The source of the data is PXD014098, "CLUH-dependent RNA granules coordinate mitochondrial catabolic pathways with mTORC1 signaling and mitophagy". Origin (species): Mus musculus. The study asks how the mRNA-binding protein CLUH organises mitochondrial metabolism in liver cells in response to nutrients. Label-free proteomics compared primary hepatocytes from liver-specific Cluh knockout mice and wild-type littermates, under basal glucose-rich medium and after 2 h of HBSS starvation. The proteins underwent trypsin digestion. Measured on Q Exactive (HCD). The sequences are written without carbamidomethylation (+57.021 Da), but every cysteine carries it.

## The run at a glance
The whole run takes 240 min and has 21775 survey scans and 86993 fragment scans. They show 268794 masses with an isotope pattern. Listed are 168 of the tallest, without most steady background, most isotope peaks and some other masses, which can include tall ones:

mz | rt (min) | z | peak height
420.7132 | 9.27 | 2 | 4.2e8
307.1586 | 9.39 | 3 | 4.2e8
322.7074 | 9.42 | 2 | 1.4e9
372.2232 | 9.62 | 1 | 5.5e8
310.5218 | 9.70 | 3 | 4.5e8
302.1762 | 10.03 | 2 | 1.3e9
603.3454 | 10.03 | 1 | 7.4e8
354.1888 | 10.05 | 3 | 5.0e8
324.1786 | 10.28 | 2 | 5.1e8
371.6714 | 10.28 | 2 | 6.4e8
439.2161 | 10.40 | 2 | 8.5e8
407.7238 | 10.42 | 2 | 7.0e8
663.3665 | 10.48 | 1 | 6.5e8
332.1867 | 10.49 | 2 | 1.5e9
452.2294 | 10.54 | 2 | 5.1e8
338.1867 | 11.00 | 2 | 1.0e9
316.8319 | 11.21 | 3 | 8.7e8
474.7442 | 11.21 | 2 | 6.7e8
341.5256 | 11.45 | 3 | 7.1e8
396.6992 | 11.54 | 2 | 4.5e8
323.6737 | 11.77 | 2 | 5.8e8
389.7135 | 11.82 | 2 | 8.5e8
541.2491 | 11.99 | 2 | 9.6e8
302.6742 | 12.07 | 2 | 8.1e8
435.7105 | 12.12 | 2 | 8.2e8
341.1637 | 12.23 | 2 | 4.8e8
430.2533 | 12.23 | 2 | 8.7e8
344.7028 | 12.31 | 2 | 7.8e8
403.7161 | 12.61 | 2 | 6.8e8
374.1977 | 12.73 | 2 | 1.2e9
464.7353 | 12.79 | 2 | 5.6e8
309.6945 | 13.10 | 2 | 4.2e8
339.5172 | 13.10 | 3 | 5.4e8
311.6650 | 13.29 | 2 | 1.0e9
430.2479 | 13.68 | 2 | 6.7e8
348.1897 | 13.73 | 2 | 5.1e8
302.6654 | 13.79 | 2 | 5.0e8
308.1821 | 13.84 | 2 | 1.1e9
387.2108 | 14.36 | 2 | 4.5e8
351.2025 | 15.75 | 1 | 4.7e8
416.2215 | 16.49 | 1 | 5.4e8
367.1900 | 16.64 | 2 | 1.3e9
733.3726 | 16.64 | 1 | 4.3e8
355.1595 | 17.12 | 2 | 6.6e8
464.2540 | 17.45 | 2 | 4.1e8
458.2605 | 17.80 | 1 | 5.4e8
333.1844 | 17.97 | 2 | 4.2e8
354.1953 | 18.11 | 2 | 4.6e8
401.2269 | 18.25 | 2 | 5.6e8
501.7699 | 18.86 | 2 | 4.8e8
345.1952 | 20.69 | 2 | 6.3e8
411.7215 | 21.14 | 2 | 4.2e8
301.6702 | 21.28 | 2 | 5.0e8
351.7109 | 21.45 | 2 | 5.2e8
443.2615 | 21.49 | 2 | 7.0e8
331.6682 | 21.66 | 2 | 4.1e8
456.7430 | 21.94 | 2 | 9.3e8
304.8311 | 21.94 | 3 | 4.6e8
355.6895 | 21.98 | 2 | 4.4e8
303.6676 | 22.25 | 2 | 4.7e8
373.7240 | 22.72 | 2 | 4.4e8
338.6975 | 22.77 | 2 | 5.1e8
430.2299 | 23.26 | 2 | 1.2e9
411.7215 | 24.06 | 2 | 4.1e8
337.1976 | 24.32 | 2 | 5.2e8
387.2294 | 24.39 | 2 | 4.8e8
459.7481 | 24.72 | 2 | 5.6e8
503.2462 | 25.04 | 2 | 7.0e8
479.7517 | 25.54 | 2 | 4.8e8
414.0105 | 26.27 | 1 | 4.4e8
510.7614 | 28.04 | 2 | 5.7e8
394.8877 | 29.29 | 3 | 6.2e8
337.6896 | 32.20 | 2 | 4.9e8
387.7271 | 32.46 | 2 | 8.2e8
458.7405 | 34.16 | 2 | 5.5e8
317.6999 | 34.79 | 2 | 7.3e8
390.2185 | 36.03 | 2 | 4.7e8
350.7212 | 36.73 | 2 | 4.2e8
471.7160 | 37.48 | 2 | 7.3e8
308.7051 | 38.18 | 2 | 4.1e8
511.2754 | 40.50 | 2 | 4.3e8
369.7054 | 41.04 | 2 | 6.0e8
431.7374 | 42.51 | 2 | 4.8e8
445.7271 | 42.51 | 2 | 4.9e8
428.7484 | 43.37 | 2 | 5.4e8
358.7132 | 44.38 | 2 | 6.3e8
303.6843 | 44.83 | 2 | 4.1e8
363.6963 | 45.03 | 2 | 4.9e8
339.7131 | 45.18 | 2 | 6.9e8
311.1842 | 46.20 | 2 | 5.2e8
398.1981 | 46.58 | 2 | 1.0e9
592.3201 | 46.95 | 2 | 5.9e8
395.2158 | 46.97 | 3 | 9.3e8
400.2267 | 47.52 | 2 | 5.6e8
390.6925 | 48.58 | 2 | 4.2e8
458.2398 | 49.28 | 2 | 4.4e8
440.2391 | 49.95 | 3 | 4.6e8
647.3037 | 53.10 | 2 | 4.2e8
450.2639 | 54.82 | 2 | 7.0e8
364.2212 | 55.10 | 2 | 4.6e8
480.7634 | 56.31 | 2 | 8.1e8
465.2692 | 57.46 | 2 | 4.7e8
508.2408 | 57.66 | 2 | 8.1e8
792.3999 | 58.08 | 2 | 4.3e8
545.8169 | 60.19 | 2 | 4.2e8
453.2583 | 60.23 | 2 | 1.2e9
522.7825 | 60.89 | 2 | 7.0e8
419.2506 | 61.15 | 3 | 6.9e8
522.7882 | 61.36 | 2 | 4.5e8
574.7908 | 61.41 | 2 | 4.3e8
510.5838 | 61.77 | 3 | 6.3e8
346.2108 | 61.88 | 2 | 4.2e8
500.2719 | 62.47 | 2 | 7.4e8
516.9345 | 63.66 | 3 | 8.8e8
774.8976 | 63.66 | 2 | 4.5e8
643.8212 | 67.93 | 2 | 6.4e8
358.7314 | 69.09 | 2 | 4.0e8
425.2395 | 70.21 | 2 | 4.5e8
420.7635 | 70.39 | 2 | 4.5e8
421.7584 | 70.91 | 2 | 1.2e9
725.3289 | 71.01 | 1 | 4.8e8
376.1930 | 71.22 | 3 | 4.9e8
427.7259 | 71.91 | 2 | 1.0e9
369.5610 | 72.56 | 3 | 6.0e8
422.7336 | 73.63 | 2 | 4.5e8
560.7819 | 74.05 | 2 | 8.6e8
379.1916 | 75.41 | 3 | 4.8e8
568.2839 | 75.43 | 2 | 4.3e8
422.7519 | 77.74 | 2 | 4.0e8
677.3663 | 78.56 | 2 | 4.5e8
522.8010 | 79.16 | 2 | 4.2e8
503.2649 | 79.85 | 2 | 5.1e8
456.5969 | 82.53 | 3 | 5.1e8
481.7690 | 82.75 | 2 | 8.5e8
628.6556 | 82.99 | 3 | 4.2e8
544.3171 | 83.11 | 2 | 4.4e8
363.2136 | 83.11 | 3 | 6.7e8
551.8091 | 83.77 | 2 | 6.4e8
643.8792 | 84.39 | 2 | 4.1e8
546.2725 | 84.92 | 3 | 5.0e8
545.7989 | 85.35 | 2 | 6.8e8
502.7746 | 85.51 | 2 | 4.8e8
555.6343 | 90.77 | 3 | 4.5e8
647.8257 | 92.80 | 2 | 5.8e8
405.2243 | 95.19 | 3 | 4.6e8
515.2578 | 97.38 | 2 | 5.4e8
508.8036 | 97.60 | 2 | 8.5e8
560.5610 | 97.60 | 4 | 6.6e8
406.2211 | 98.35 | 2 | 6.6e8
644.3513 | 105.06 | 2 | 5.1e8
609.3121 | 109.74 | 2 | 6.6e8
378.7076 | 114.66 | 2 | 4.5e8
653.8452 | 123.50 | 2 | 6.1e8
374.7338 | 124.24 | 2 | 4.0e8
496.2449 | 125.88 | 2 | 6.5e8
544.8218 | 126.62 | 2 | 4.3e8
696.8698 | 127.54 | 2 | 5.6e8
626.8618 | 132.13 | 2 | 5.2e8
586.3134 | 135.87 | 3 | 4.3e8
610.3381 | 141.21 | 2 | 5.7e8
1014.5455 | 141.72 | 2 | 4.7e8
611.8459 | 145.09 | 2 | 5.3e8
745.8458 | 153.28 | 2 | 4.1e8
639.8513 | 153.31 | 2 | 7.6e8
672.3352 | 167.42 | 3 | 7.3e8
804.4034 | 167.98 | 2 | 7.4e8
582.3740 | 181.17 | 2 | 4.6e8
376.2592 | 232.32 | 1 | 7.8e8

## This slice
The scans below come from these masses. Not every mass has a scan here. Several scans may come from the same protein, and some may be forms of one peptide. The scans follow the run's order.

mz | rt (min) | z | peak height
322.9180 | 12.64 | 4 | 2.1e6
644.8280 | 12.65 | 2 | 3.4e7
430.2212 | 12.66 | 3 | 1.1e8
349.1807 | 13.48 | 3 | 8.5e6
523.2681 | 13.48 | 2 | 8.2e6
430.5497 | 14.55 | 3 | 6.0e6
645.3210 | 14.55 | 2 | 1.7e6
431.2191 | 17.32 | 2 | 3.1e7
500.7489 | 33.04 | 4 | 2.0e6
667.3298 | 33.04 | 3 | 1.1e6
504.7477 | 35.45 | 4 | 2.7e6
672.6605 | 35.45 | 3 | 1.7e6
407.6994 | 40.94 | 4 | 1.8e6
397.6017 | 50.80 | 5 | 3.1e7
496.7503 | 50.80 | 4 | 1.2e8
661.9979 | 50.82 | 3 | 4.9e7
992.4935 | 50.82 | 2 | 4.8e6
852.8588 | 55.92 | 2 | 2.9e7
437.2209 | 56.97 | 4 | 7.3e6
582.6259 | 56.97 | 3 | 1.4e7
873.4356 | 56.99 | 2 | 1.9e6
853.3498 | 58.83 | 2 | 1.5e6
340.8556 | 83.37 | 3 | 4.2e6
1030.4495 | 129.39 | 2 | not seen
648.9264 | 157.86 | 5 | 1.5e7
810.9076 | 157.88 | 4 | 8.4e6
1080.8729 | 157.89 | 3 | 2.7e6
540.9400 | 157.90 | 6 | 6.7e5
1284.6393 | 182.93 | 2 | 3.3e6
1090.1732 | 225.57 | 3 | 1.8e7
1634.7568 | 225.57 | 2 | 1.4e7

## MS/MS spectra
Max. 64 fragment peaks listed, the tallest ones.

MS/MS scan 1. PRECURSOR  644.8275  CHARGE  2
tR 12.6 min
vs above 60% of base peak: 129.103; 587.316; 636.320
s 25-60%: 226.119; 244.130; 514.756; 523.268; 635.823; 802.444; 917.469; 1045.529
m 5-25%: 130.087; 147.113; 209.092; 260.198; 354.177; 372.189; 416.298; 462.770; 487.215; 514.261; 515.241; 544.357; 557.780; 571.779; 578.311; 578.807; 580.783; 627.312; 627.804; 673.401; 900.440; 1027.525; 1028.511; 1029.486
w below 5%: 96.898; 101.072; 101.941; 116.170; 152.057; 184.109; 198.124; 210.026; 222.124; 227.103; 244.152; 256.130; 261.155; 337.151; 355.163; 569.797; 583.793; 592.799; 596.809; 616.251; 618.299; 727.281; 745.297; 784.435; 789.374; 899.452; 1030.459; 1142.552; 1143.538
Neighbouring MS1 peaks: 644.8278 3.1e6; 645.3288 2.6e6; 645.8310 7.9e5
Proposed sequence: DKQDEEQRLK
Certainty: 99%
Other candidates: none close
Source protein: Calreticulin (Calr, P14211)
Fragment assignments: 101.072: imm(Q), 129.103: y1-H2O, 130.087: y1-NH3, 147.113: y1, 226.119: b2-H2O, 227.103: b2-NH3, 244.130: b2, 260.198: y2, 354.177: b3-H2O, 355.163: b3-NH3, 372.189: b3, 416.298: y3, 487.215: b4, 514.261: y8-H2O^2, 514.756: y8-NH3^2, 523.268: y8^2, 544.357: y4, 571.779: b9^2, 578.311: y9-H2O^2, 578.807: y9-NH3^2, 587.316: y9^2, 635.823: prec-H2O^2, 636.320: prec-NH3^2, 673.401: y5, 745.297: b6, 784.435: y6-H2O, 802.444: y6, 899.452: y7-H2O, 900.440: y7-NH3, 917.469: y7, 1027.525: y8-H2O, 1028.511: y8-NH3, 1045.529: y8, 1142.552: b9

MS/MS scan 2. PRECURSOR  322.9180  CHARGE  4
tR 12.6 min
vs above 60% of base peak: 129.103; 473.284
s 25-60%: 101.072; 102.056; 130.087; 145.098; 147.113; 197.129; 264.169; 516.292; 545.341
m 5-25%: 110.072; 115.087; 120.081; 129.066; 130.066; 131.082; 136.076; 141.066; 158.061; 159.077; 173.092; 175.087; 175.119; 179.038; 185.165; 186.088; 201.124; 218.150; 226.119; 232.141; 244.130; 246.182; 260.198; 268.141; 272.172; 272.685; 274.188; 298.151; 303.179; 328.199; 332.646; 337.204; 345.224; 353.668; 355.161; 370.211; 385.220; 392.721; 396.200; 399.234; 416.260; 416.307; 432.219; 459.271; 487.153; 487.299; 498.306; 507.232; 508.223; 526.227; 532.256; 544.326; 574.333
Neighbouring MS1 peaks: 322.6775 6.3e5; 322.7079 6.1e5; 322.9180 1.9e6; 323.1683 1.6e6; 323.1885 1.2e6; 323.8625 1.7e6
Same neutral mass as scan 1, in a different charge state and at about the same time. The peaks in common include scan 1's b2, y1 and y2.
Proposed sequence: DKQDEEQRLK
Certainty: 99%
Other candidates: none close
Source protein: Calreticulin (Calr, P14211)
Fragment assignments: 101.072: imm(Q), 102.056: imm(E), 129.103: y1-H2O, 130.087: y1-NH3, 147.113: y1, 226.119: b2-H2O, 244.130: b2, 260.198: y2, 264.169: y4-NH3^2, 272.685: y4^2, 328.199: y5-H2O^2, 337.204: y5^2, 355.161: b3-NH3, 392.721: y6-H2O^2

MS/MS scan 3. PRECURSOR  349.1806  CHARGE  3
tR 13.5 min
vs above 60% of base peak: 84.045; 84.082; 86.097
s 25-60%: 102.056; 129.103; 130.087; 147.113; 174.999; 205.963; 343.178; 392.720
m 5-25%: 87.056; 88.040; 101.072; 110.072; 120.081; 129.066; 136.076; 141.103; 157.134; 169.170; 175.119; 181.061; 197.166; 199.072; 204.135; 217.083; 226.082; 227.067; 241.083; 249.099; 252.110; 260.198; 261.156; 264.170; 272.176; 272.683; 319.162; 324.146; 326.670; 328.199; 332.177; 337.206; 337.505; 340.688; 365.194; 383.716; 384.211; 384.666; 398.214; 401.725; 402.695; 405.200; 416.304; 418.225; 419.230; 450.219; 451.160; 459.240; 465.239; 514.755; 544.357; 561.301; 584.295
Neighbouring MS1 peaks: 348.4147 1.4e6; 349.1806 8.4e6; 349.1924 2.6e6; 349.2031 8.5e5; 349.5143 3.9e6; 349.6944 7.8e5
Against scan 1, the neutral mass is about 243.12 Da lighter. Shared peaks include that scan's y1, y2 and y4. Moved by the same mass, divided by the ion's charge: scan 1's b9^2 to 450.219 (b7^2 here).
Proposed sequence: QDEEQRLK
Certainty: 99%
Other candidates: none close
Source protein: Calreticulin (Calr, P14211)
Fragment assignments: 84.045: imm(E-H2O), 84.082: imm(K-NH3), 86.097: imm(L/I), 88.040: imm(D), 101.072: a1, 102.056: imm(E), 129.103: y1-H2O, 130.087: y1-NH3, 147.113: y1, 226.082: b2-H2O, 227.067: b2-NH3, 260.198: y2, 264.170: y4-NH3^2, 272.683: y4^2, 328.199: y5-H2O^2, 337.206: y5^2, 343.178: prec-H2O^3, 384.666: b6-H2O^2, 392.720: y6-H2O^2, 401.725: y6^2, 450.219: b7^2, 459.240: y7^2, 544.357: y4

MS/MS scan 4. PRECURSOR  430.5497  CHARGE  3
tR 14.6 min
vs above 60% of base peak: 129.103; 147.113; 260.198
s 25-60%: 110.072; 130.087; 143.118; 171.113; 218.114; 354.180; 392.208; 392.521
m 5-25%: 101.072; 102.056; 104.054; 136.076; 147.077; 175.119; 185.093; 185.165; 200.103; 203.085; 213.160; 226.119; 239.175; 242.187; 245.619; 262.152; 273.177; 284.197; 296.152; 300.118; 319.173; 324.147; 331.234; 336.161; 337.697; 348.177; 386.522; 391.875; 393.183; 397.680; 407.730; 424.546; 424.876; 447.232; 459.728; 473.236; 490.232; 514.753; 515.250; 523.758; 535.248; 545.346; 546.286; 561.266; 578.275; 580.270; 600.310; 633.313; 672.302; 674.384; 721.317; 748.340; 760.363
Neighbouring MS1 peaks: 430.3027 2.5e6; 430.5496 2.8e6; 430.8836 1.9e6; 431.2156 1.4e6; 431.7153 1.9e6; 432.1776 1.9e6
Relative to scan 2, this peptide measures about 0.98 Da heavier. The peaks in common include that scan's y1 and y2. Moved by the same mass, divided by the ion's charge: scan 2's y4^2 to 273.177, y5^2 to 337.697.
Proposed sequence: DKQDEEQ[Deamidated]RLK
Certainty: 98%
Other candidates: none close
Source protein: Calreticulin (Calr, P14211)
Fragment assignments: 101.072: imm(Q), 102.056: imm(E), 129.103: y1-H2O, 130.087: y1-NH3, 147.113: y1, 226.119: b2-H2O, 242.187: y2-H2O, 260.198: y2, 273.177: y4^2, 300.118: b5-NH3^2, 337.697: y5^2, 354.180: b3-H2O, 392.208: y9^3, 424.546: prec-H2O^3, 424.876: prec-NH3^3, 459.728: y7^2, 514.753: y8-H2O^2, 515.250: y8-NH3^2, 523.758: y8^2, 545.346: y4, 674.384: y5

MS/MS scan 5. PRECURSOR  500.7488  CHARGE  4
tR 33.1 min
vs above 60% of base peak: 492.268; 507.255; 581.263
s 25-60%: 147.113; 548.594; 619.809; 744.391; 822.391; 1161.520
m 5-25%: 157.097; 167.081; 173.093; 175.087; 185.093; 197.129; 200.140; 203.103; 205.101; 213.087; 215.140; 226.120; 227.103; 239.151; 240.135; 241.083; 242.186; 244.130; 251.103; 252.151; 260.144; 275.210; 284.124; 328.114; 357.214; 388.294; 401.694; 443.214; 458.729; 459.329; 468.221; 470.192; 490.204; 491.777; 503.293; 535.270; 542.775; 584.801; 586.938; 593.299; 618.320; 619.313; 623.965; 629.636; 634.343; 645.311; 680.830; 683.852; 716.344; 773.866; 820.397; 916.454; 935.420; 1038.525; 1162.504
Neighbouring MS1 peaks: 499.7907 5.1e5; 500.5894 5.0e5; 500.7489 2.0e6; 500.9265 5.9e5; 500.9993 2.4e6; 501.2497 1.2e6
Proposed sequence: IKDPDAAKPEDW[Oxidation]DERAK
Certainty: 90%
Other candidates: none close
Source protein: Calreticulin (Calr, P14211)
Fragment assignments: 147.113: y1, 200.140: y2-H2O, 242.186: b2, 252.151: y4^2, 284.124: internal-PDA, 328.114: internal-DPD, 357.214: b3, 401.694: y6-H2O^2, 503.293: y4, 548.594: y14^3, 581.263: y9^2, 586.938: y15^3, 618.320: y5, 629.636: y16^3, 645.311: y10^2, 680.830: y11^2, 716.344: y12^2, 773.866: y13^2, 820.397: y6, 822.391: y14^2, 935.420: y7, 1161.520: y9

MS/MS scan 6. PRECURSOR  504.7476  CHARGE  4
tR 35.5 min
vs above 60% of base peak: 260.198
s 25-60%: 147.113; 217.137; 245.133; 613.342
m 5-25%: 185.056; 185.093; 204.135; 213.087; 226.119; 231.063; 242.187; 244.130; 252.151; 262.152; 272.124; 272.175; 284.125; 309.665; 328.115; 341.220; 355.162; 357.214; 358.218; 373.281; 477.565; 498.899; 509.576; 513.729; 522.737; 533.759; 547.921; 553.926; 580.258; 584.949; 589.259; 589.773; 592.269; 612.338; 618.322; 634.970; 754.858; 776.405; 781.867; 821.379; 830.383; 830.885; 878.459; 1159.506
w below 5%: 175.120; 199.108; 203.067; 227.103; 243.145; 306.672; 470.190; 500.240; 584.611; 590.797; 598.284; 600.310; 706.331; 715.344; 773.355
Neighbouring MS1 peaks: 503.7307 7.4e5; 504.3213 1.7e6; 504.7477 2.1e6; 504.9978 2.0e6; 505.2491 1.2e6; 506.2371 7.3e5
Against scan 5, this peptide measures about 16.00 Da heavier. Recurring here: scan 5's b2, b3, y1, y4^2 and y5. Shifted by that mass, divided by the ion's charge: scan 5's y9^2 to 589.259, y13^2 to 781.867, y14^2 to 830.383, y14^3 to 553.926, y15^3 to 592.269.
Proposed sequence: IKDPDAAKPEDW[Dioxidation]DERAK
Certainty: 90%
Other candidates: none close
Source protein: Calreticulin (Calr, P14211)
Fragment assignments: 147.113: y1, 242.187: b2, 243.145: y4-H2O^2, 252.151: y4^2, 284.125: internal-PDA, 309.665: y5^2, 328.115: internal-DPD, 355.162: internal-PDAA, 357.214: b3, 553.926: y14^3, 580.258: y9-H2O^2, 589.259: y9^2, 590.797: b11^2, 592.269: y15^3, 600.310: y5-H2O, 618.322: y5, 634.970: y16^3, 715.344: y12-H2O^2, 781.867: y13^2, 821.379: y14-H2O^2, 830.383: y14^2, 830.885: y14^2 isotope, 1159.506: y9-H2O

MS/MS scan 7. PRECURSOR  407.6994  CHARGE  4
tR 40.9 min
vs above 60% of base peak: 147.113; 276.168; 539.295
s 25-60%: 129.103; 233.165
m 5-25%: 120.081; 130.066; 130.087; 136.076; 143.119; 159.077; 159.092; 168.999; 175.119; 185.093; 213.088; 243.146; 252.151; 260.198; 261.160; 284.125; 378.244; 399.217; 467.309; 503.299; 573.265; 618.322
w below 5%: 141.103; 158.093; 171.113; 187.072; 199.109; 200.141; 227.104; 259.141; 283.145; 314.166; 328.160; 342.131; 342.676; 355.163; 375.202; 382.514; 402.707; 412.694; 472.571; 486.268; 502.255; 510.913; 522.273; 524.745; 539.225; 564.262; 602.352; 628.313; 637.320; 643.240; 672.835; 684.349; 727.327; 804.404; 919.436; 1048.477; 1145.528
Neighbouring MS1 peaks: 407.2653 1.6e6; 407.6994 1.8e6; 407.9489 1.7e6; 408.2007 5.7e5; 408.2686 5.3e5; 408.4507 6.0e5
Relative to scan 5, the neutral mass is about 372.20 Da lighter. Shared peaks include that scan's y1, y4, y4^2 and y5.
Proposed sequence: PDAAKPEDWDERAK
Certainty: 99%
Other candidates: none close
Source protein: Calreticulin (Calr, P14211)
Fragment assignments: 129.103: y1-H2O, 130.087: y1-NH3, 147.113: y1, 159.092: imm(W), 185.093: a2, 200.141: y2-H2O, 213.088: b2, 243.146: y4-H2O^2, 252.151: y4^2, 284.125: b3, 342.131: internal-PED, 355.163: b4, 382.514: y9^3, 402.707: y6^2, 412.694: b8^2, 472.571: y12^3, 486.268: y4-NH3, 503.299: y4, 510.913: y13^3, 524.745: y8^2, 564.262: y9-H2O^2, 573.265: y9^2, 618.322: y5, 628.313: y10-H2O^2, 637.320: y10^2, 643.240: internal-PEDWD, 672.835: y11^2, 804.404: y6, 919.436: y7, 1048.477: y8, 1145.528: y9

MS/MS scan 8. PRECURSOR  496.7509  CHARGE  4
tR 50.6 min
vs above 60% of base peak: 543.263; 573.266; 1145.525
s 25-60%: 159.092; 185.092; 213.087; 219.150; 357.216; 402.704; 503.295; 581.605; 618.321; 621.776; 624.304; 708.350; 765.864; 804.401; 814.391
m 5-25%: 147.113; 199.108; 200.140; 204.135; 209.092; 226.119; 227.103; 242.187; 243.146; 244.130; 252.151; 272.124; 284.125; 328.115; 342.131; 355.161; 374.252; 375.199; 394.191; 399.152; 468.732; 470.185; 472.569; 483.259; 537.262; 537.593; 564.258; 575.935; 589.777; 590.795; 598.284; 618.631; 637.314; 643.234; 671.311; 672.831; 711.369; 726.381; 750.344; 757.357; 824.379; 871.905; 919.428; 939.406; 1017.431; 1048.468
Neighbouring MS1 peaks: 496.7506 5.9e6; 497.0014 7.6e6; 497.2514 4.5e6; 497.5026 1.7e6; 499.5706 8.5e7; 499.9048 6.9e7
Relative to scan 5, the neutral mass is about 15.99 Da lighter. Recurring here: that scan's b2, b3, y1, y4, y4^2 and y5. Moved by the same mass, divided by the ion's charge: that scan's y6 to 804.401, y7 to 919.428, y9 to 1145.525, y9^2 to 573.266, y10^2 to 637.314.
Proposed sequence: IKDPDAAKPEDWDERAK
Certainty: 99%
Other candidates: none close
Source protein: Calreticulin (Calr, P14211)
Fragment assignments: 147.113: y1, 159.092: imm(W), 185.092: internal-DP-CO, 199.108: internal-PE-CO, 200.140: y2-H2O, 209.092: internal-PE-H2O, 213.087: internal-DP, 227.103: internal-PE, 242.187: b2, 243.146: y4-H2O^2, 244.130: internal-KD, 252.151: y4^2, 284.125: internal-PDA, 328.115: internal-DPD, 342.131: internal-PED, 355.161: internal-PDAA, 357.216: b3, 374.252: y3, 394.191: y6-NH3^2, 399.152: internal-DPDA, 402.704: y6^2, 472.569: y12^3, 483.259: internal-PDAAK, 503.295: y4, 543.263: y14^3, 564.258: y9-H2O^2, 573.266: y9^2, 581.605: y15^3, 590.795: b11^2, 618.321: y5, 624.304: y16^3, 637.314: y10^2, 643.234: internal-PEDWD, 672.831: y11^2, 708.350: y12^2, 711.369: b7, 757.357: y13-NH3^2, 765.864: y13^2, 804.401: y6, 814.391: y14^2, 871.905: y15^2, 919.428: y7, 1048.468: y8, 1145.525: y9

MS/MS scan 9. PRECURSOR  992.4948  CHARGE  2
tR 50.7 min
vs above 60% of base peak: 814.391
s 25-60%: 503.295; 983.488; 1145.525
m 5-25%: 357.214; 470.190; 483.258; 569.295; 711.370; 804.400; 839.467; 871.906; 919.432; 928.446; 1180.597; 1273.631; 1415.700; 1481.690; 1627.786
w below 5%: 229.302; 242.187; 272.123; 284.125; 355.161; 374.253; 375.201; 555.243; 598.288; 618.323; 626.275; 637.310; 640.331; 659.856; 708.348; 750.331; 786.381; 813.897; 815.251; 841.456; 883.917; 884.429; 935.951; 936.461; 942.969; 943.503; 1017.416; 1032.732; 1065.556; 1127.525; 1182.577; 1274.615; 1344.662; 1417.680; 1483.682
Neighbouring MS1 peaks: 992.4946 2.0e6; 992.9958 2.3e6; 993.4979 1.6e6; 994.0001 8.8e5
The same neutral mass as scan 8, in a different charge state and at about the same time. Shared peaks include scan 8's y5, y6, y7, y9, y10^2, y12^2, y14^2 and y15^2.
Proposed sequence: IKDPDAAKPEDWDERAK
Certainty: 99%
Other candidates: none close
Source protein: Calreticulin (Calr, P14211)
Fragment assignments: 242.187: b2, 284.125: internal-PDA, 355.161: internal-PDAA, 357.214: b3, 374.253: y3, 483.258: internal-PDAAK, 503.295: y4, 569.295: b5, 618.323: y5, 637.310: y10^2, 640.331: b6, 708.348: y12^2, 711.370: b7, 786.381: y6-H2O, 804.400: y6, 814.391: y14^2, 839.467: b8, 871.906: y15^2, 883.917: b15^2, 919.432: y7, 935.951: y16^2, 983.488: prec-H2O^2, 1065.556: b10, 1127.525: y9-H2O, 1145.525: y9, 1180.597: b11, 1273.631: y10, 1344.662: y11, 1415.700: y12, 1481.690: b13, 1627.786: y14

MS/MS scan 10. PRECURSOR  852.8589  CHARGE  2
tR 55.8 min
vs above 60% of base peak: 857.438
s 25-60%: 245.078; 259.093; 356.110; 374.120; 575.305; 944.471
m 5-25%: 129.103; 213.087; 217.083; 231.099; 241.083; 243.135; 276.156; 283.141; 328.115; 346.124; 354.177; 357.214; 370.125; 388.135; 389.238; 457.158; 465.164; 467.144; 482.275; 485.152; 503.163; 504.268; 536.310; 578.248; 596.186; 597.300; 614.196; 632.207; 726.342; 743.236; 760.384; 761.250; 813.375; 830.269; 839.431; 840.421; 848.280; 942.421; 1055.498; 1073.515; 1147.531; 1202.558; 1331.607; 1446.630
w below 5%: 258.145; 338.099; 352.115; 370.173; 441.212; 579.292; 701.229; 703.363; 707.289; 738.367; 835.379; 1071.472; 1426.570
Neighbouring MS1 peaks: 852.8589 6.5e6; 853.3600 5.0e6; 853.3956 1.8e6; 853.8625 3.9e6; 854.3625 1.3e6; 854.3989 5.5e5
Proposed sequence: EEDEEESPGQAKDEL
Certainty: 99%
Other candidates: none close
Source protein: Calreticulin (Calr, P14211)
Fragment assignments: 217.083: internal-ES, 231.099: a2, 241.083: b2-H2O, 243.135: y2-H2O, 245.078: internal-ED, 259.093: b2, 283.141: internal-PGQ, 346.124: a3, 354.177: internal-PGQA, 356.110: b3-H2O, 370.125: internal-EEE-H2O, 370.173: internal-SPGQ, 374.120: b3, 388.135: internal-EEE, 482.275: internal-PGQAK, 485.152: b4-H2O, 503.163: b4, 504.268: y4, 575.305: y5, 597.300: internal-PGQAKD, 614.196: b5-H2O, 632.207: b5, 703.363: y6, 743.236: b6-H2O, 760.384: y7, 761.250: b6, 830.269: b7-H2O, 839.431: y8-H2O, 848.280: b7, 857.438: y8, 944.471: y9, 1055.498: y10-H2O, 1073.515: y10, 1202.558: y11, 1331.607: y12, 1426.570: b13-H2O, 1446.630: y13

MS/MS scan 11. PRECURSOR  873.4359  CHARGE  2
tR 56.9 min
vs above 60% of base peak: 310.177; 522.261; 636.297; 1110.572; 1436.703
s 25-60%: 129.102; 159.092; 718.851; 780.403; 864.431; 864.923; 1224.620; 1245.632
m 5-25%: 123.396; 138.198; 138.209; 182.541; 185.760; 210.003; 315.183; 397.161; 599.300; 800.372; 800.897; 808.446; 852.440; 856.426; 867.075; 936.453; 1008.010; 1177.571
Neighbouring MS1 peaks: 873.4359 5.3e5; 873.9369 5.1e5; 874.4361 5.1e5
Proposed sequence: GEWKPRQIDNPDYK
Certainty: 90%
Other candidates: none close
Source protein: Calreticulin (Calr, P14211)
Fragment assignments: 129.102: y1-H2O, 159.092: imm(W), 310.177: y2, 315.183: internal-WK, 522.261: y4, 636.297: y5, 718.851: b12^2, 780.403: y12^2, 800.372: b13^2, 864.431: prec-H2O^2, 864.923: prec-NH3^2, 1110.572: b9, 1224.620: b10, 1245.632: y10, 1436.703: b12

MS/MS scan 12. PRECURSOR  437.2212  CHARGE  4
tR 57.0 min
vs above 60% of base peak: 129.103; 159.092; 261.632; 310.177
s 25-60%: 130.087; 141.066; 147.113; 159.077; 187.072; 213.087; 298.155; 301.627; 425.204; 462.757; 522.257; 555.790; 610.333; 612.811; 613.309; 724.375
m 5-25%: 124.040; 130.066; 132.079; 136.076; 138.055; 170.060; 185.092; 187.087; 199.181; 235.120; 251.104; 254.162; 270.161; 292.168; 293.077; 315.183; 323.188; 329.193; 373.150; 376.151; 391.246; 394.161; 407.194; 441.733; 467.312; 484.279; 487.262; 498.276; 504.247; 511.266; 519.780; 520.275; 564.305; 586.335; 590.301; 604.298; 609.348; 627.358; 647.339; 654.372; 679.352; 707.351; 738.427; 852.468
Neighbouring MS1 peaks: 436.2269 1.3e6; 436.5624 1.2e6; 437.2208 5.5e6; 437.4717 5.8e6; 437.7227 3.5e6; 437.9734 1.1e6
Proposed sequence: GEWKPRQIDNPDYK
Certainty: 99%
Other candidates: none close
Source protein: Calreticulin (Calr, P14211)
Fragment assignments: 129.103: y1-H2O, 130.087: y1-NH3, 136.076: imm(Y), 147.113: y1, 159.077: a2, 159.092: imm(W), 185.092: internal-PD-CO, 187.072: b2, 213.087: internal-PD, 254.162: internal-PR, 261.632: y4^2, 292.168: y2-H2O, 310.177: y2, 315.183: internal-WK, 373.150: b3, 376.151: internal-PDY, 407.194: y3-H2O, 425.204: y3, 441.733: b7^2, 498.276: b8^2, 504.247: y4-H2O, 522.257: y4, 555.790: b9^2, 604.298: b10-NH3^2, 610.333: internal-PRQID, 612.811: b10^2, 613.309: b10^2 isotope, 724.375: internal-PRQIDN

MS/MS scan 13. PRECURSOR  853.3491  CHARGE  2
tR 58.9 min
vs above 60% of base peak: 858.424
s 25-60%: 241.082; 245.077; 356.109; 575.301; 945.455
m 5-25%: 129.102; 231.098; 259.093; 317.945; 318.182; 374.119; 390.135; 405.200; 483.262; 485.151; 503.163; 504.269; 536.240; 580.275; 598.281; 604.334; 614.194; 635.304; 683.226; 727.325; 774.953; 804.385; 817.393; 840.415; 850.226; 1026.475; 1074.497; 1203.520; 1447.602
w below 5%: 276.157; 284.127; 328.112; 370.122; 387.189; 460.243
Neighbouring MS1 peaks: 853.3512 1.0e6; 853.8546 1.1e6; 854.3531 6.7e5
Relative to scan 10, this peptide measures about 0.98 Da heavier. Shared peaks include that scan's b2, b3, b4, y4 and y5. Shifted by that mass: scan 10's y8 to 858.424, y9 to 945.455, y10 to 1074.497, y11 to 1203.520, y13 to 1447.602.
Proposed sequence: EEDEEESPGQ[Deamidated]AKDEL
Certainty: 95%
Other candidates: none close
Source protein: Calreticulin (Calr, P14211)
Fragment assignments: 231.098: a2, 241.082: b2-H2O, 245.077: internal-ED, 259.093: b2, 284.127: internal-PGQ[Deamidated], 356.109: b3-H2O, 374.119: b3, 485.151: b4-H2O, 503.163: b4, 504.269: y4, 575.301: y5, 598.281: internal-PGQ[Deamidated]AKD, 614.194: b5-H2O, 840.415: y8-H2O, 858.424: y8, 945.455: y9, 1074.497: y10, 1203.520: y11, 1447.602: y13

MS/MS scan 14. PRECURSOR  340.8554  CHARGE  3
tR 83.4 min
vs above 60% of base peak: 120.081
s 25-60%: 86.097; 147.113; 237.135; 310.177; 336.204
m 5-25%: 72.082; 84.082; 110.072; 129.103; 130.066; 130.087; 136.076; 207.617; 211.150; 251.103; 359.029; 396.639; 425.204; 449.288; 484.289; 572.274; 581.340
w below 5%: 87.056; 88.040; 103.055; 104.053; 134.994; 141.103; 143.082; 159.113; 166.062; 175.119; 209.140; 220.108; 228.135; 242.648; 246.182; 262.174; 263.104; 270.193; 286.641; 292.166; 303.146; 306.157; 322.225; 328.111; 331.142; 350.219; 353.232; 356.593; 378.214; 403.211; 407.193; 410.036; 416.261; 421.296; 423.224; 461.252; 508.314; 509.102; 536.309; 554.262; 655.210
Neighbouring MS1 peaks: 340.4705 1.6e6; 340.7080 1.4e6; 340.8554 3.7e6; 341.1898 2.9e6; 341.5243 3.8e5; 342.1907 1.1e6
Proposed sequence: VHVIFN[Deamidated]YK
Certainty: 99%
Other candidates: none close
Source protein: Calreticulin (Calr, P14211)
Fragment assignments: 72.082: imm(V), 84.082: imm(K-NH3), 86.097: imm(L/I), 110.072: imm(H), 120.081: imm(F), 129.103: y1-H2O, 130.087: y1-NH3, 136.076: imm(Y), 147.113: y1, 209.140: a2, 237.135: b2, 263.104: internal-FN[Deamidated], 286.641: y4^2, 292.166: y2-H2O, 310.177: y2, 336.204: b3, 350.219: internal-HVI, 407.193: y3-H2O, 421.296: a4, 425.204: y3, 449.288: b4, 554.262: y4-H2O, 572.274: y4

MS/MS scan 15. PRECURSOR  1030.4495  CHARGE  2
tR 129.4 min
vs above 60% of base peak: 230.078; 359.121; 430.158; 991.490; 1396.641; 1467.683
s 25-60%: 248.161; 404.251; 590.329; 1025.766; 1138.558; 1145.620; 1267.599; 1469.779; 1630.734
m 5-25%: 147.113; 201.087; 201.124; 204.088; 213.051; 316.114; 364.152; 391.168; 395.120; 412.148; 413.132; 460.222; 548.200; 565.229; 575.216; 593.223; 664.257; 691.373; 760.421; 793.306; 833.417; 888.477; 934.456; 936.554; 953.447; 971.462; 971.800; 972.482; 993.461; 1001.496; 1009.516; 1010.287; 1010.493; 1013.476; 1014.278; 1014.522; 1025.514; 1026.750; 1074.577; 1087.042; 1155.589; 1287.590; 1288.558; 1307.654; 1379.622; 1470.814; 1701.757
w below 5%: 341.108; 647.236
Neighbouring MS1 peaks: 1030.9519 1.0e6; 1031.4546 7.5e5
Proposed sequence: NDEAYAEEFGNETWGVTK
Certainty: 99%
Other candidates: none close
Source protein: Calreticulin (Calr, P14211)
Fragment assignments: 147.113: y1, 201.087: internal-EA, 201.124: internal-VT, 213.051: b2-NH3, 230.078: b2, 248.161: y2, 316.114: internal-DEA, 341.108: b3-H2O, 359.121: b3, 364.152: internal-EAY, 404.251: y4, 412.148: b4-H2O, 413.132: b4-NH3, 430.158: b4, 565.229: a5, 575.216: b5-H2O, 590.329: y5, 593.223: b5, 647.236: b6-NH3, 664.257: b6, 691.373: y6, 793.306: b7, 934.456: y8, 991.490: y9, 1138.558: y10, 1267.599: y11, 1379.622: y12-NH3, 1396.641: y12, 1467.683: y13, 1630.734: y14, 1701.757: y15

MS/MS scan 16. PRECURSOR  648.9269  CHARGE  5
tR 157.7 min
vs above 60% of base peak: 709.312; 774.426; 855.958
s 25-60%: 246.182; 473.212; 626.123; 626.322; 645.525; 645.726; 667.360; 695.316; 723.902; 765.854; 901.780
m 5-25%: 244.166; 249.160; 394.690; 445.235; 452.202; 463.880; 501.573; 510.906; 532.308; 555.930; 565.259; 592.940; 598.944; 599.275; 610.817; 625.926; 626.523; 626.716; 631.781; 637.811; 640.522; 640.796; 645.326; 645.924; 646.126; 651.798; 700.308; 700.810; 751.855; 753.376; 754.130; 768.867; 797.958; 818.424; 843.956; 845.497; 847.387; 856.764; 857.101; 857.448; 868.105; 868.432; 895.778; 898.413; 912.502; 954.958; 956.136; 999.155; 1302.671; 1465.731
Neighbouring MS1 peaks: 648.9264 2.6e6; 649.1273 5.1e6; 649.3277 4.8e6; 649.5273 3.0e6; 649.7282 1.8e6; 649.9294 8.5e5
Proposed sequence: DIRCKDDEFTHLYTLIVRPDNTYEVK
Certainty: 99%
Other candidates: none close
Source protein: Calreticulin (Calr, P14211)
Fragment assignments: 246.182: y2, 394.690: b6^2, 445.235: internal-RCK, 452.202: b7^2, 473.212: b11^3, 510.906: b12^3, 565.259: b13^3, 598.944: b14^3, 599.275: b14^3 isotope, 610.817: y10^2, 631.781: b10-H2O^2, 645.326: prec-H2O^5, 645.525: prec-NH3^5, 645.726: prec-NH3^5 isotope, 645.924: prec-NH3^5 2nd isotope, 646.126: prec-NH3^5 3rd isotope, 667.360: y11^2, 700.308: b11-H2O^2, 700.810: b11-H2O^2 isotope, 709.312: b11^2, 723.902: y12^2, 753.376: y6, 765.854: b12^2, 774.426: y13^2, 818.424: y20^3, 847.387: b13^2, 855.958: y14^2, 856.764: y21^3, 857.101: y21^3 isotope, 868.105: b21^3, 868.432: b21^3 isotope, 901.780: b22^3, 912.502: y15^2, 956.136: b23^3, 999.155: b24^3

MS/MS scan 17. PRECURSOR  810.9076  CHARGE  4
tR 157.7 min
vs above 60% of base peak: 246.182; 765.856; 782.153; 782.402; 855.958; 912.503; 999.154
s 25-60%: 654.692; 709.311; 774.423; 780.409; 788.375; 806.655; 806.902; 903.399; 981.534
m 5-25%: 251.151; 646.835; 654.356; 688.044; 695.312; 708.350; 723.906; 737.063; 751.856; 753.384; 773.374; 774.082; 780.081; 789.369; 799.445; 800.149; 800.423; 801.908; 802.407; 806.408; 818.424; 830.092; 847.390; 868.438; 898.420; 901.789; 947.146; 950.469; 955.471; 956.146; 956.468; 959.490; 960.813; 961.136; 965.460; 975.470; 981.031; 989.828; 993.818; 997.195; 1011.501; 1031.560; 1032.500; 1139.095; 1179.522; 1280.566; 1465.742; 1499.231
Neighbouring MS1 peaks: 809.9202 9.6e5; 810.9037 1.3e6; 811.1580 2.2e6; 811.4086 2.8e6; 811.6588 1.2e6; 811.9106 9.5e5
Same neutral mass as scan 16, at another charge and at about the same time. Shared peaks include that scan's b24^3, y2, y6, y12^2, y13^2, y14^2, y15^2 and y20^3.
Proposed sequence: DIRCKDDEFTHLYTLIVRPDNTYEVK
Certainty: 99%
Other candidates: none close
Source protein: Calreticulin (Calr, P14211)
Fragment assignments: 246.182: y2, 251.151: internal-HL, 654.356: y16^3, 654.692: y16^3 isotope, 688.044: y17^3, 709.311: b11^2, 723.906: y12^2, 737.063: y18^3, 753.384: y6, 765.856: b12^2, 774.423: y13^2, 780.081: y19^3, 780.409: y19^3 isotope, 782.153: y25^4, 782.402: y25^4 isotope, 788.375: b6, 806.408: prec-H2O^4, 806.655: prec-NH3^4, 806.902: prec-NH3^4 isotope, 818.424: y20^3, 830.092: b20^3, 847.390: b13^2, 855.958: y14^2, 901.789: b22^3, 903.399: b7, 912.503: y15^2, 956.146: b23^3, 965.460: y8, 981.031: y16^2, 981.534: y16^2 isotope, 999.154: b24^3, 1031.560: y17^2, 1179.522: b9, 1280.566: b10

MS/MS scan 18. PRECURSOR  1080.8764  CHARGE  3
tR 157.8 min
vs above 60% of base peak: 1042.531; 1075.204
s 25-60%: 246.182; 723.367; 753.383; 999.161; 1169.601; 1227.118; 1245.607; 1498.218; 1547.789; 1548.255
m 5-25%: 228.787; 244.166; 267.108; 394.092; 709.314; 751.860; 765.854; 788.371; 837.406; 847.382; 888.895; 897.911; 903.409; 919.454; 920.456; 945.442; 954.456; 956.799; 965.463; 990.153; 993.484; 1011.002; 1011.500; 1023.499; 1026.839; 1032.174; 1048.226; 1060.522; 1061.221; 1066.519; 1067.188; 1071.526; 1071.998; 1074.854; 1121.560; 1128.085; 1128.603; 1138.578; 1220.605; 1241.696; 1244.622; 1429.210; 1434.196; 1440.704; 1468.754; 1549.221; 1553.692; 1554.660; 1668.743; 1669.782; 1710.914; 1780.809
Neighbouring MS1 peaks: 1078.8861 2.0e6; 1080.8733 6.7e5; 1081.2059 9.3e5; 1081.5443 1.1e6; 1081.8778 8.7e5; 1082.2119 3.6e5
The same neutral mass as scan 17, in a different charge state and at about the same time. Shared peaks include that scan's b6, b7, b11^2, b12^2, b13^2, y2, y6 and y8.
Proposed sequence: DIRCKDDEFTHLYTLIVRPDNTYEVK
Certainty: 90%
Other candidates: none close
Source protein: Calreticulin (Calr, P14211)
Fragment assignments: 246.182: y2, 709.314: b11^2, 753.383: y6, 765.854: b12^2, 788.371: b6, 847.382: b13^2, 888.895: b14-H2O^2, 897.911: b14^2, 903.409: b7, 945.442: b15-H2O^2, 954.456: b15^2, 965.463: y8, 1011.002: b16^2, 1042.531: y25^3, 1060.522: b17^2, 1074.854: prec-H2O^3, 1075.204: prec-NH3^3, 1121.560: y9, 1138.578: b18^2, 1169.601: y19^2, 1227.118: y20^2, 1244.622: b20^2, 1498.218: b24^2, 1710.914: y14

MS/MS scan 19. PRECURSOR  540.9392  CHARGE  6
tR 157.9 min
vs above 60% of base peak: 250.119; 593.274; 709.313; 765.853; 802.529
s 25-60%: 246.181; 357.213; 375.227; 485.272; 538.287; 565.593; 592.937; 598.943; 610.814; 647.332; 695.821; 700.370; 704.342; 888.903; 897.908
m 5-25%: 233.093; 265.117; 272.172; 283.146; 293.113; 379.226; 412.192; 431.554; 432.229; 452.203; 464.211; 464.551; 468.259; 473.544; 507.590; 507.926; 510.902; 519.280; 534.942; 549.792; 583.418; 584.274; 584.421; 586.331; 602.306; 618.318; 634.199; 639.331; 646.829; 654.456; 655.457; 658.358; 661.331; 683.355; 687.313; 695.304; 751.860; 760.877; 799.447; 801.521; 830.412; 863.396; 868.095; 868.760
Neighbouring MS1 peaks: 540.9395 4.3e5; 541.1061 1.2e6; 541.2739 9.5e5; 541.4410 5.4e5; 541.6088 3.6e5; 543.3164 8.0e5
Same neutral mass as scan 16, in a different charge state and at about the same time. The peaks in common include scan 16's b7^2, b11^2, b12^2, b12^3, b14^3, b21^3, y2 and y10^2.
Proposed sequence: DIRCKDDEFTHLYTLIVRPDNTYEVK
Certainty: 90%
Other candidates: none close
Source protein: Calreticulin (Calr, P14211)
Fragment assignments: 246.181: y2, 357.213: y3-H2O, 375.227: y3, 452.203: b7^2, 468.259: internal-VRPD, 510.902: b12^3, 538.287: y4, 598.943: b14^3, 602.306: y10-NH3^2, 610.814: y10^2, 639.331: y5, 658.358: y11-H2O^2, 709.313: b11^2, 765.853: b12^2, 868.095: b21^3, 888.903: b14-H2O^2, 897.908: b14^2

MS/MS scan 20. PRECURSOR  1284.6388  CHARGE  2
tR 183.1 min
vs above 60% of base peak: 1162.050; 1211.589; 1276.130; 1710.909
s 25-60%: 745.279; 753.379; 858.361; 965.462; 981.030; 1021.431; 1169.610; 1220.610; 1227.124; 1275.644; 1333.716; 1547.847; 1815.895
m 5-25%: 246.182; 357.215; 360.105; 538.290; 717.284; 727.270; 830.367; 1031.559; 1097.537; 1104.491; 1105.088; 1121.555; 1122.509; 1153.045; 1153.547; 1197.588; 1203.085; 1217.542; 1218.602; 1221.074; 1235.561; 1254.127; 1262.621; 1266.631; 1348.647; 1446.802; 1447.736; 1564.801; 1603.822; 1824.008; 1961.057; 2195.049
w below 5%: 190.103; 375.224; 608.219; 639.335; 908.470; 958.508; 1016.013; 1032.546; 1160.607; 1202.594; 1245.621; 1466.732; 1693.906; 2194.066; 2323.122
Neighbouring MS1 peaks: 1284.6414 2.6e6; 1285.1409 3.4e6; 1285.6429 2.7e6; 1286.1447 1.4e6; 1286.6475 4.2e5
Compared with scan 19, the neutral mass is about 672.33 Da lighter. The peaks in common include scan 19's y2, y3, y4 and y5.
Proposed sequence: DDEFTHLYTLIVRPDNTYEVK
Certainty: 99%
Other candidates: none close
Source protein: Calreticulin (Calr, P14211)
Fragment assignments: 246.182: y2, 357.215: y3-H2O, 360.105: b3, 375.224: y3, 538.290: y4, 608.219: b5, 639.335: y5, 717.284: a6, 727.270: b6-H2O, 745.279: b6, 753.379: y6, 830.367: a7, 858.361: b7, 965.462: y8, 981.030: y16^2, 1016.013: b17^2, 1021.431: b8, 1031.559: y17^2, 1097.537: b18^2, 1105.088: y18^2, 1121.555: y9, 1153.045: b19-H2O^2, 1153.547: b19-NH3^2, 1160.607: y19-H2O^2, 1162.050: b19^2, 1169.610: y19^2, 1203.085: b20-NH3^2, 1211.589: b20^2, 1217.542: b10-H2O, 1218.602: y20-NH3^2, 1227.124: y20^2, 1235.561: b10, 1275.644: prec-H2O^2, 1276.130: prec-NH3^2, 1333.716: y11, 1348.647: b11, 1446.802: y12, 1447.736: b12, 1547.847: y13, 1603.822: b13, 1693.906: y14-NH3, 1710.909: y14, 1815.895: b15, 1824.008: y15, 1961.057: y16, 2194.066: b18, 2323.122: b19

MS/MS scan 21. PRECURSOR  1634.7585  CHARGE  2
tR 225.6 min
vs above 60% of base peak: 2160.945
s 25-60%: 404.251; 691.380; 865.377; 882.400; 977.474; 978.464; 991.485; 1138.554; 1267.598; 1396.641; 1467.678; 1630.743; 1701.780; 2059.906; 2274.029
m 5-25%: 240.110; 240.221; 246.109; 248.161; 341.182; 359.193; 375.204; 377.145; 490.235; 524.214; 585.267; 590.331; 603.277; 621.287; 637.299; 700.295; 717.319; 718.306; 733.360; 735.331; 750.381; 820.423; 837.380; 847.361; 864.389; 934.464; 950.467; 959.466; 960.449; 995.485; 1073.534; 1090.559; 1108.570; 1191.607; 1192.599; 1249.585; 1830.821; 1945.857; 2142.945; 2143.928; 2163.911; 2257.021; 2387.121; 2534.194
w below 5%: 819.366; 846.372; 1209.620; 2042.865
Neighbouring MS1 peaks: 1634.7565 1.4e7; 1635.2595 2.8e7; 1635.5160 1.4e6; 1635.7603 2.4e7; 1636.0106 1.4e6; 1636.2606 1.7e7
Relative to scan 15, this peptide measures about 1208.62 Da heavier. Recurring here: scan 15's y8, y9, y10, y11, y12, y13, y14 and y15.
Proposed sequence: SGTIFDNFLITNDEAYAEEFGNETWGVTK
Certainty: 99%
Other candidates: none close
Source protein: Calreticulin (Calr, P14211)
Fragment assignments: 246.109: b3, 248.161: y2, 341.182: b4-H2O, 359.193: b4, 375.204: internal-NFL, 377.145: internal-FDN, 404.251: y4, 524.214: internal-FDNF, 590.331: y5, 603.277: b6-H2O, 621.287: b6, 691.380: y6, 717.319: b7-H2O, 718.306: b7-NH3, 735.331: b7, 820.423: y7, 864.389: b8-H2O, 865.377: b8-NH3, 882.400: b8, 934.464: y8, 977.474: b9-H2O, 978.464: b9-NH3, 991.485: y9, 995.485: b9, 1090.559: b10-H2O, 1108.570: b10, 1138.554: y10, 1191.607: b11-H2O, 1192.599: b11-NH3, 1209.620: b11, 1249.585: y11-H2O, 1267.598: y11, 1396.641: y12, 1467.678: y13, 1630.743: y14, 1701.780: y15, 1830.821: y16, 1945.857: y17, 2042.865: y18-NH3, 2059.906: y18, 2142.945: y19-H2O, 2143.928: y19-NH3, 2160.945: y19, 2274.029: y20, 2387.121: y21, 2534.194: y22

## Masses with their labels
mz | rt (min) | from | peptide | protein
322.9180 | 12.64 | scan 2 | DKQDEEQRLK | Calr
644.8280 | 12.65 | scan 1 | DKQDEEQRLK | Calr
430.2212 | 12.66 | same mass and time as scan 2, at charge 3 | DKQDEEQRLK | Calr
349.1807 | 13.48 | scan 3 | QDEEQRLK | Calr
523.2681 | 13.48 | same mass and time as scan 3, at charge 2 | QDEEQRLK | Calr
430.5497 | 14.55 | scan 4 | DKQDEEQ[Deamidated]RLK | Calr
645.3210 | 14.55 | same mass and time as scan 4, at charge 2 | DKQDEEQ[Deamidated]RLK | Calr
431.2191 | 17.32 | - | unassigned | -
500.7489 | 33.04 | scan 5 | IKDPDAAKPEDW[Oxidation]DERAK | Calr
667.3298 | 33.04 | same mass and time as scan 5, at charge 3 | IKDPDAAKPEDW[Oxidation]DERAK | Calr
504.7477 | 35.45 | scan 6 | IKDPDAAKPEDW[Dioxidation]DERAK | Calr
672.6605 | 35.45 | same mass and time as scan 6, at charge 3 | IKDPDAAKPEDW[Dioxidation]DERAK | Calr
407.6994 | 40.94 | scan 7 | PDAAKPEDWDERAK | Calr
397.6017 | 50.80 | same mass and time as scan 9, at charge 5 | IKDPDAAKPEDWDERAK | Calr
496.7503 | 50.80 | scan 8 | IKDPDAAKPEDWDERAK | Calr
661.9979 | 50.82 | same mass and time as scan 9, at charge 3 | IKDPDAAKPEDWDERAK | Calr
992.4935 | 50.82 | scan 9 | IKDPDAAKPEDWDERAK | Calr
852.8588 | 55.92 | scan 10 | EEDEEESPGQAKDEL | Calr
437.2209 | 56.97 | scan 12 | GEWKPRQIDNPDYK | Calr
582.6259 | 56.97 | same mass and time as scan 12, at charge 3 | GEWKPRQIDNPDYK | Calr
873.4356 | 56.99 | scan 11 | GEWKPRQIDNPDYK | Calr
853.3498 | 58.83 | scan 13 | EEDEEESPGQ[Deamidated]AKDEL | Calr
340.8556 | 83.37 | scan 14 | VHVIFN[Deamidated]YK | Calr
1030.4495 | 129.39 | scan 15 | NDEAYAEEFGNETWGVTK | Calr
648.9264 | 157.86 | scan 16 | DIRCKDDEFTHLYTLIVRPDNTYEVK | Calr
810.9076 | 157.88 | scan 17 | DIRCKDDEFTHLYTLIVRPDNTYEVK | Calr
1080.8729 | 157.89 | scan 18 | DIRCKDDEFTHLYTLIVRPDNTYEVK | Calr
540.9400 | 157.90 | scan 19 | DIRCKDDEFTHLYTLIVRPDNTYEVK | Calr
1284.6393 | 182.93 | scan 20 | DDEFTHLYTLIVRPDNTYEVK | Calr
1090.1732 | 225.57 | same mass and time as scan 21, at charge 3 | SGTIFDNFLITNDEAYAEEFGNETWGVTK | Calr
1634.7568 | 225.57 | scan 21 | SGTIFDNFLITNDEAYAEEFGNETWGVTK | Calr

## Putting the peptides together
- Scans 1, 2, 3, 4, 5, 6, 7, 8, 9, 10, 11, 12, 13, 14, 15, 16, 17, 18, 19, 20 and 21: 11 peptides of Calreticulin (Calr, P14211). These scans cover residues 144-151, 160-185, 208-224, 273-286, 323-351, 359-368 and 402-416 of its 416 residues.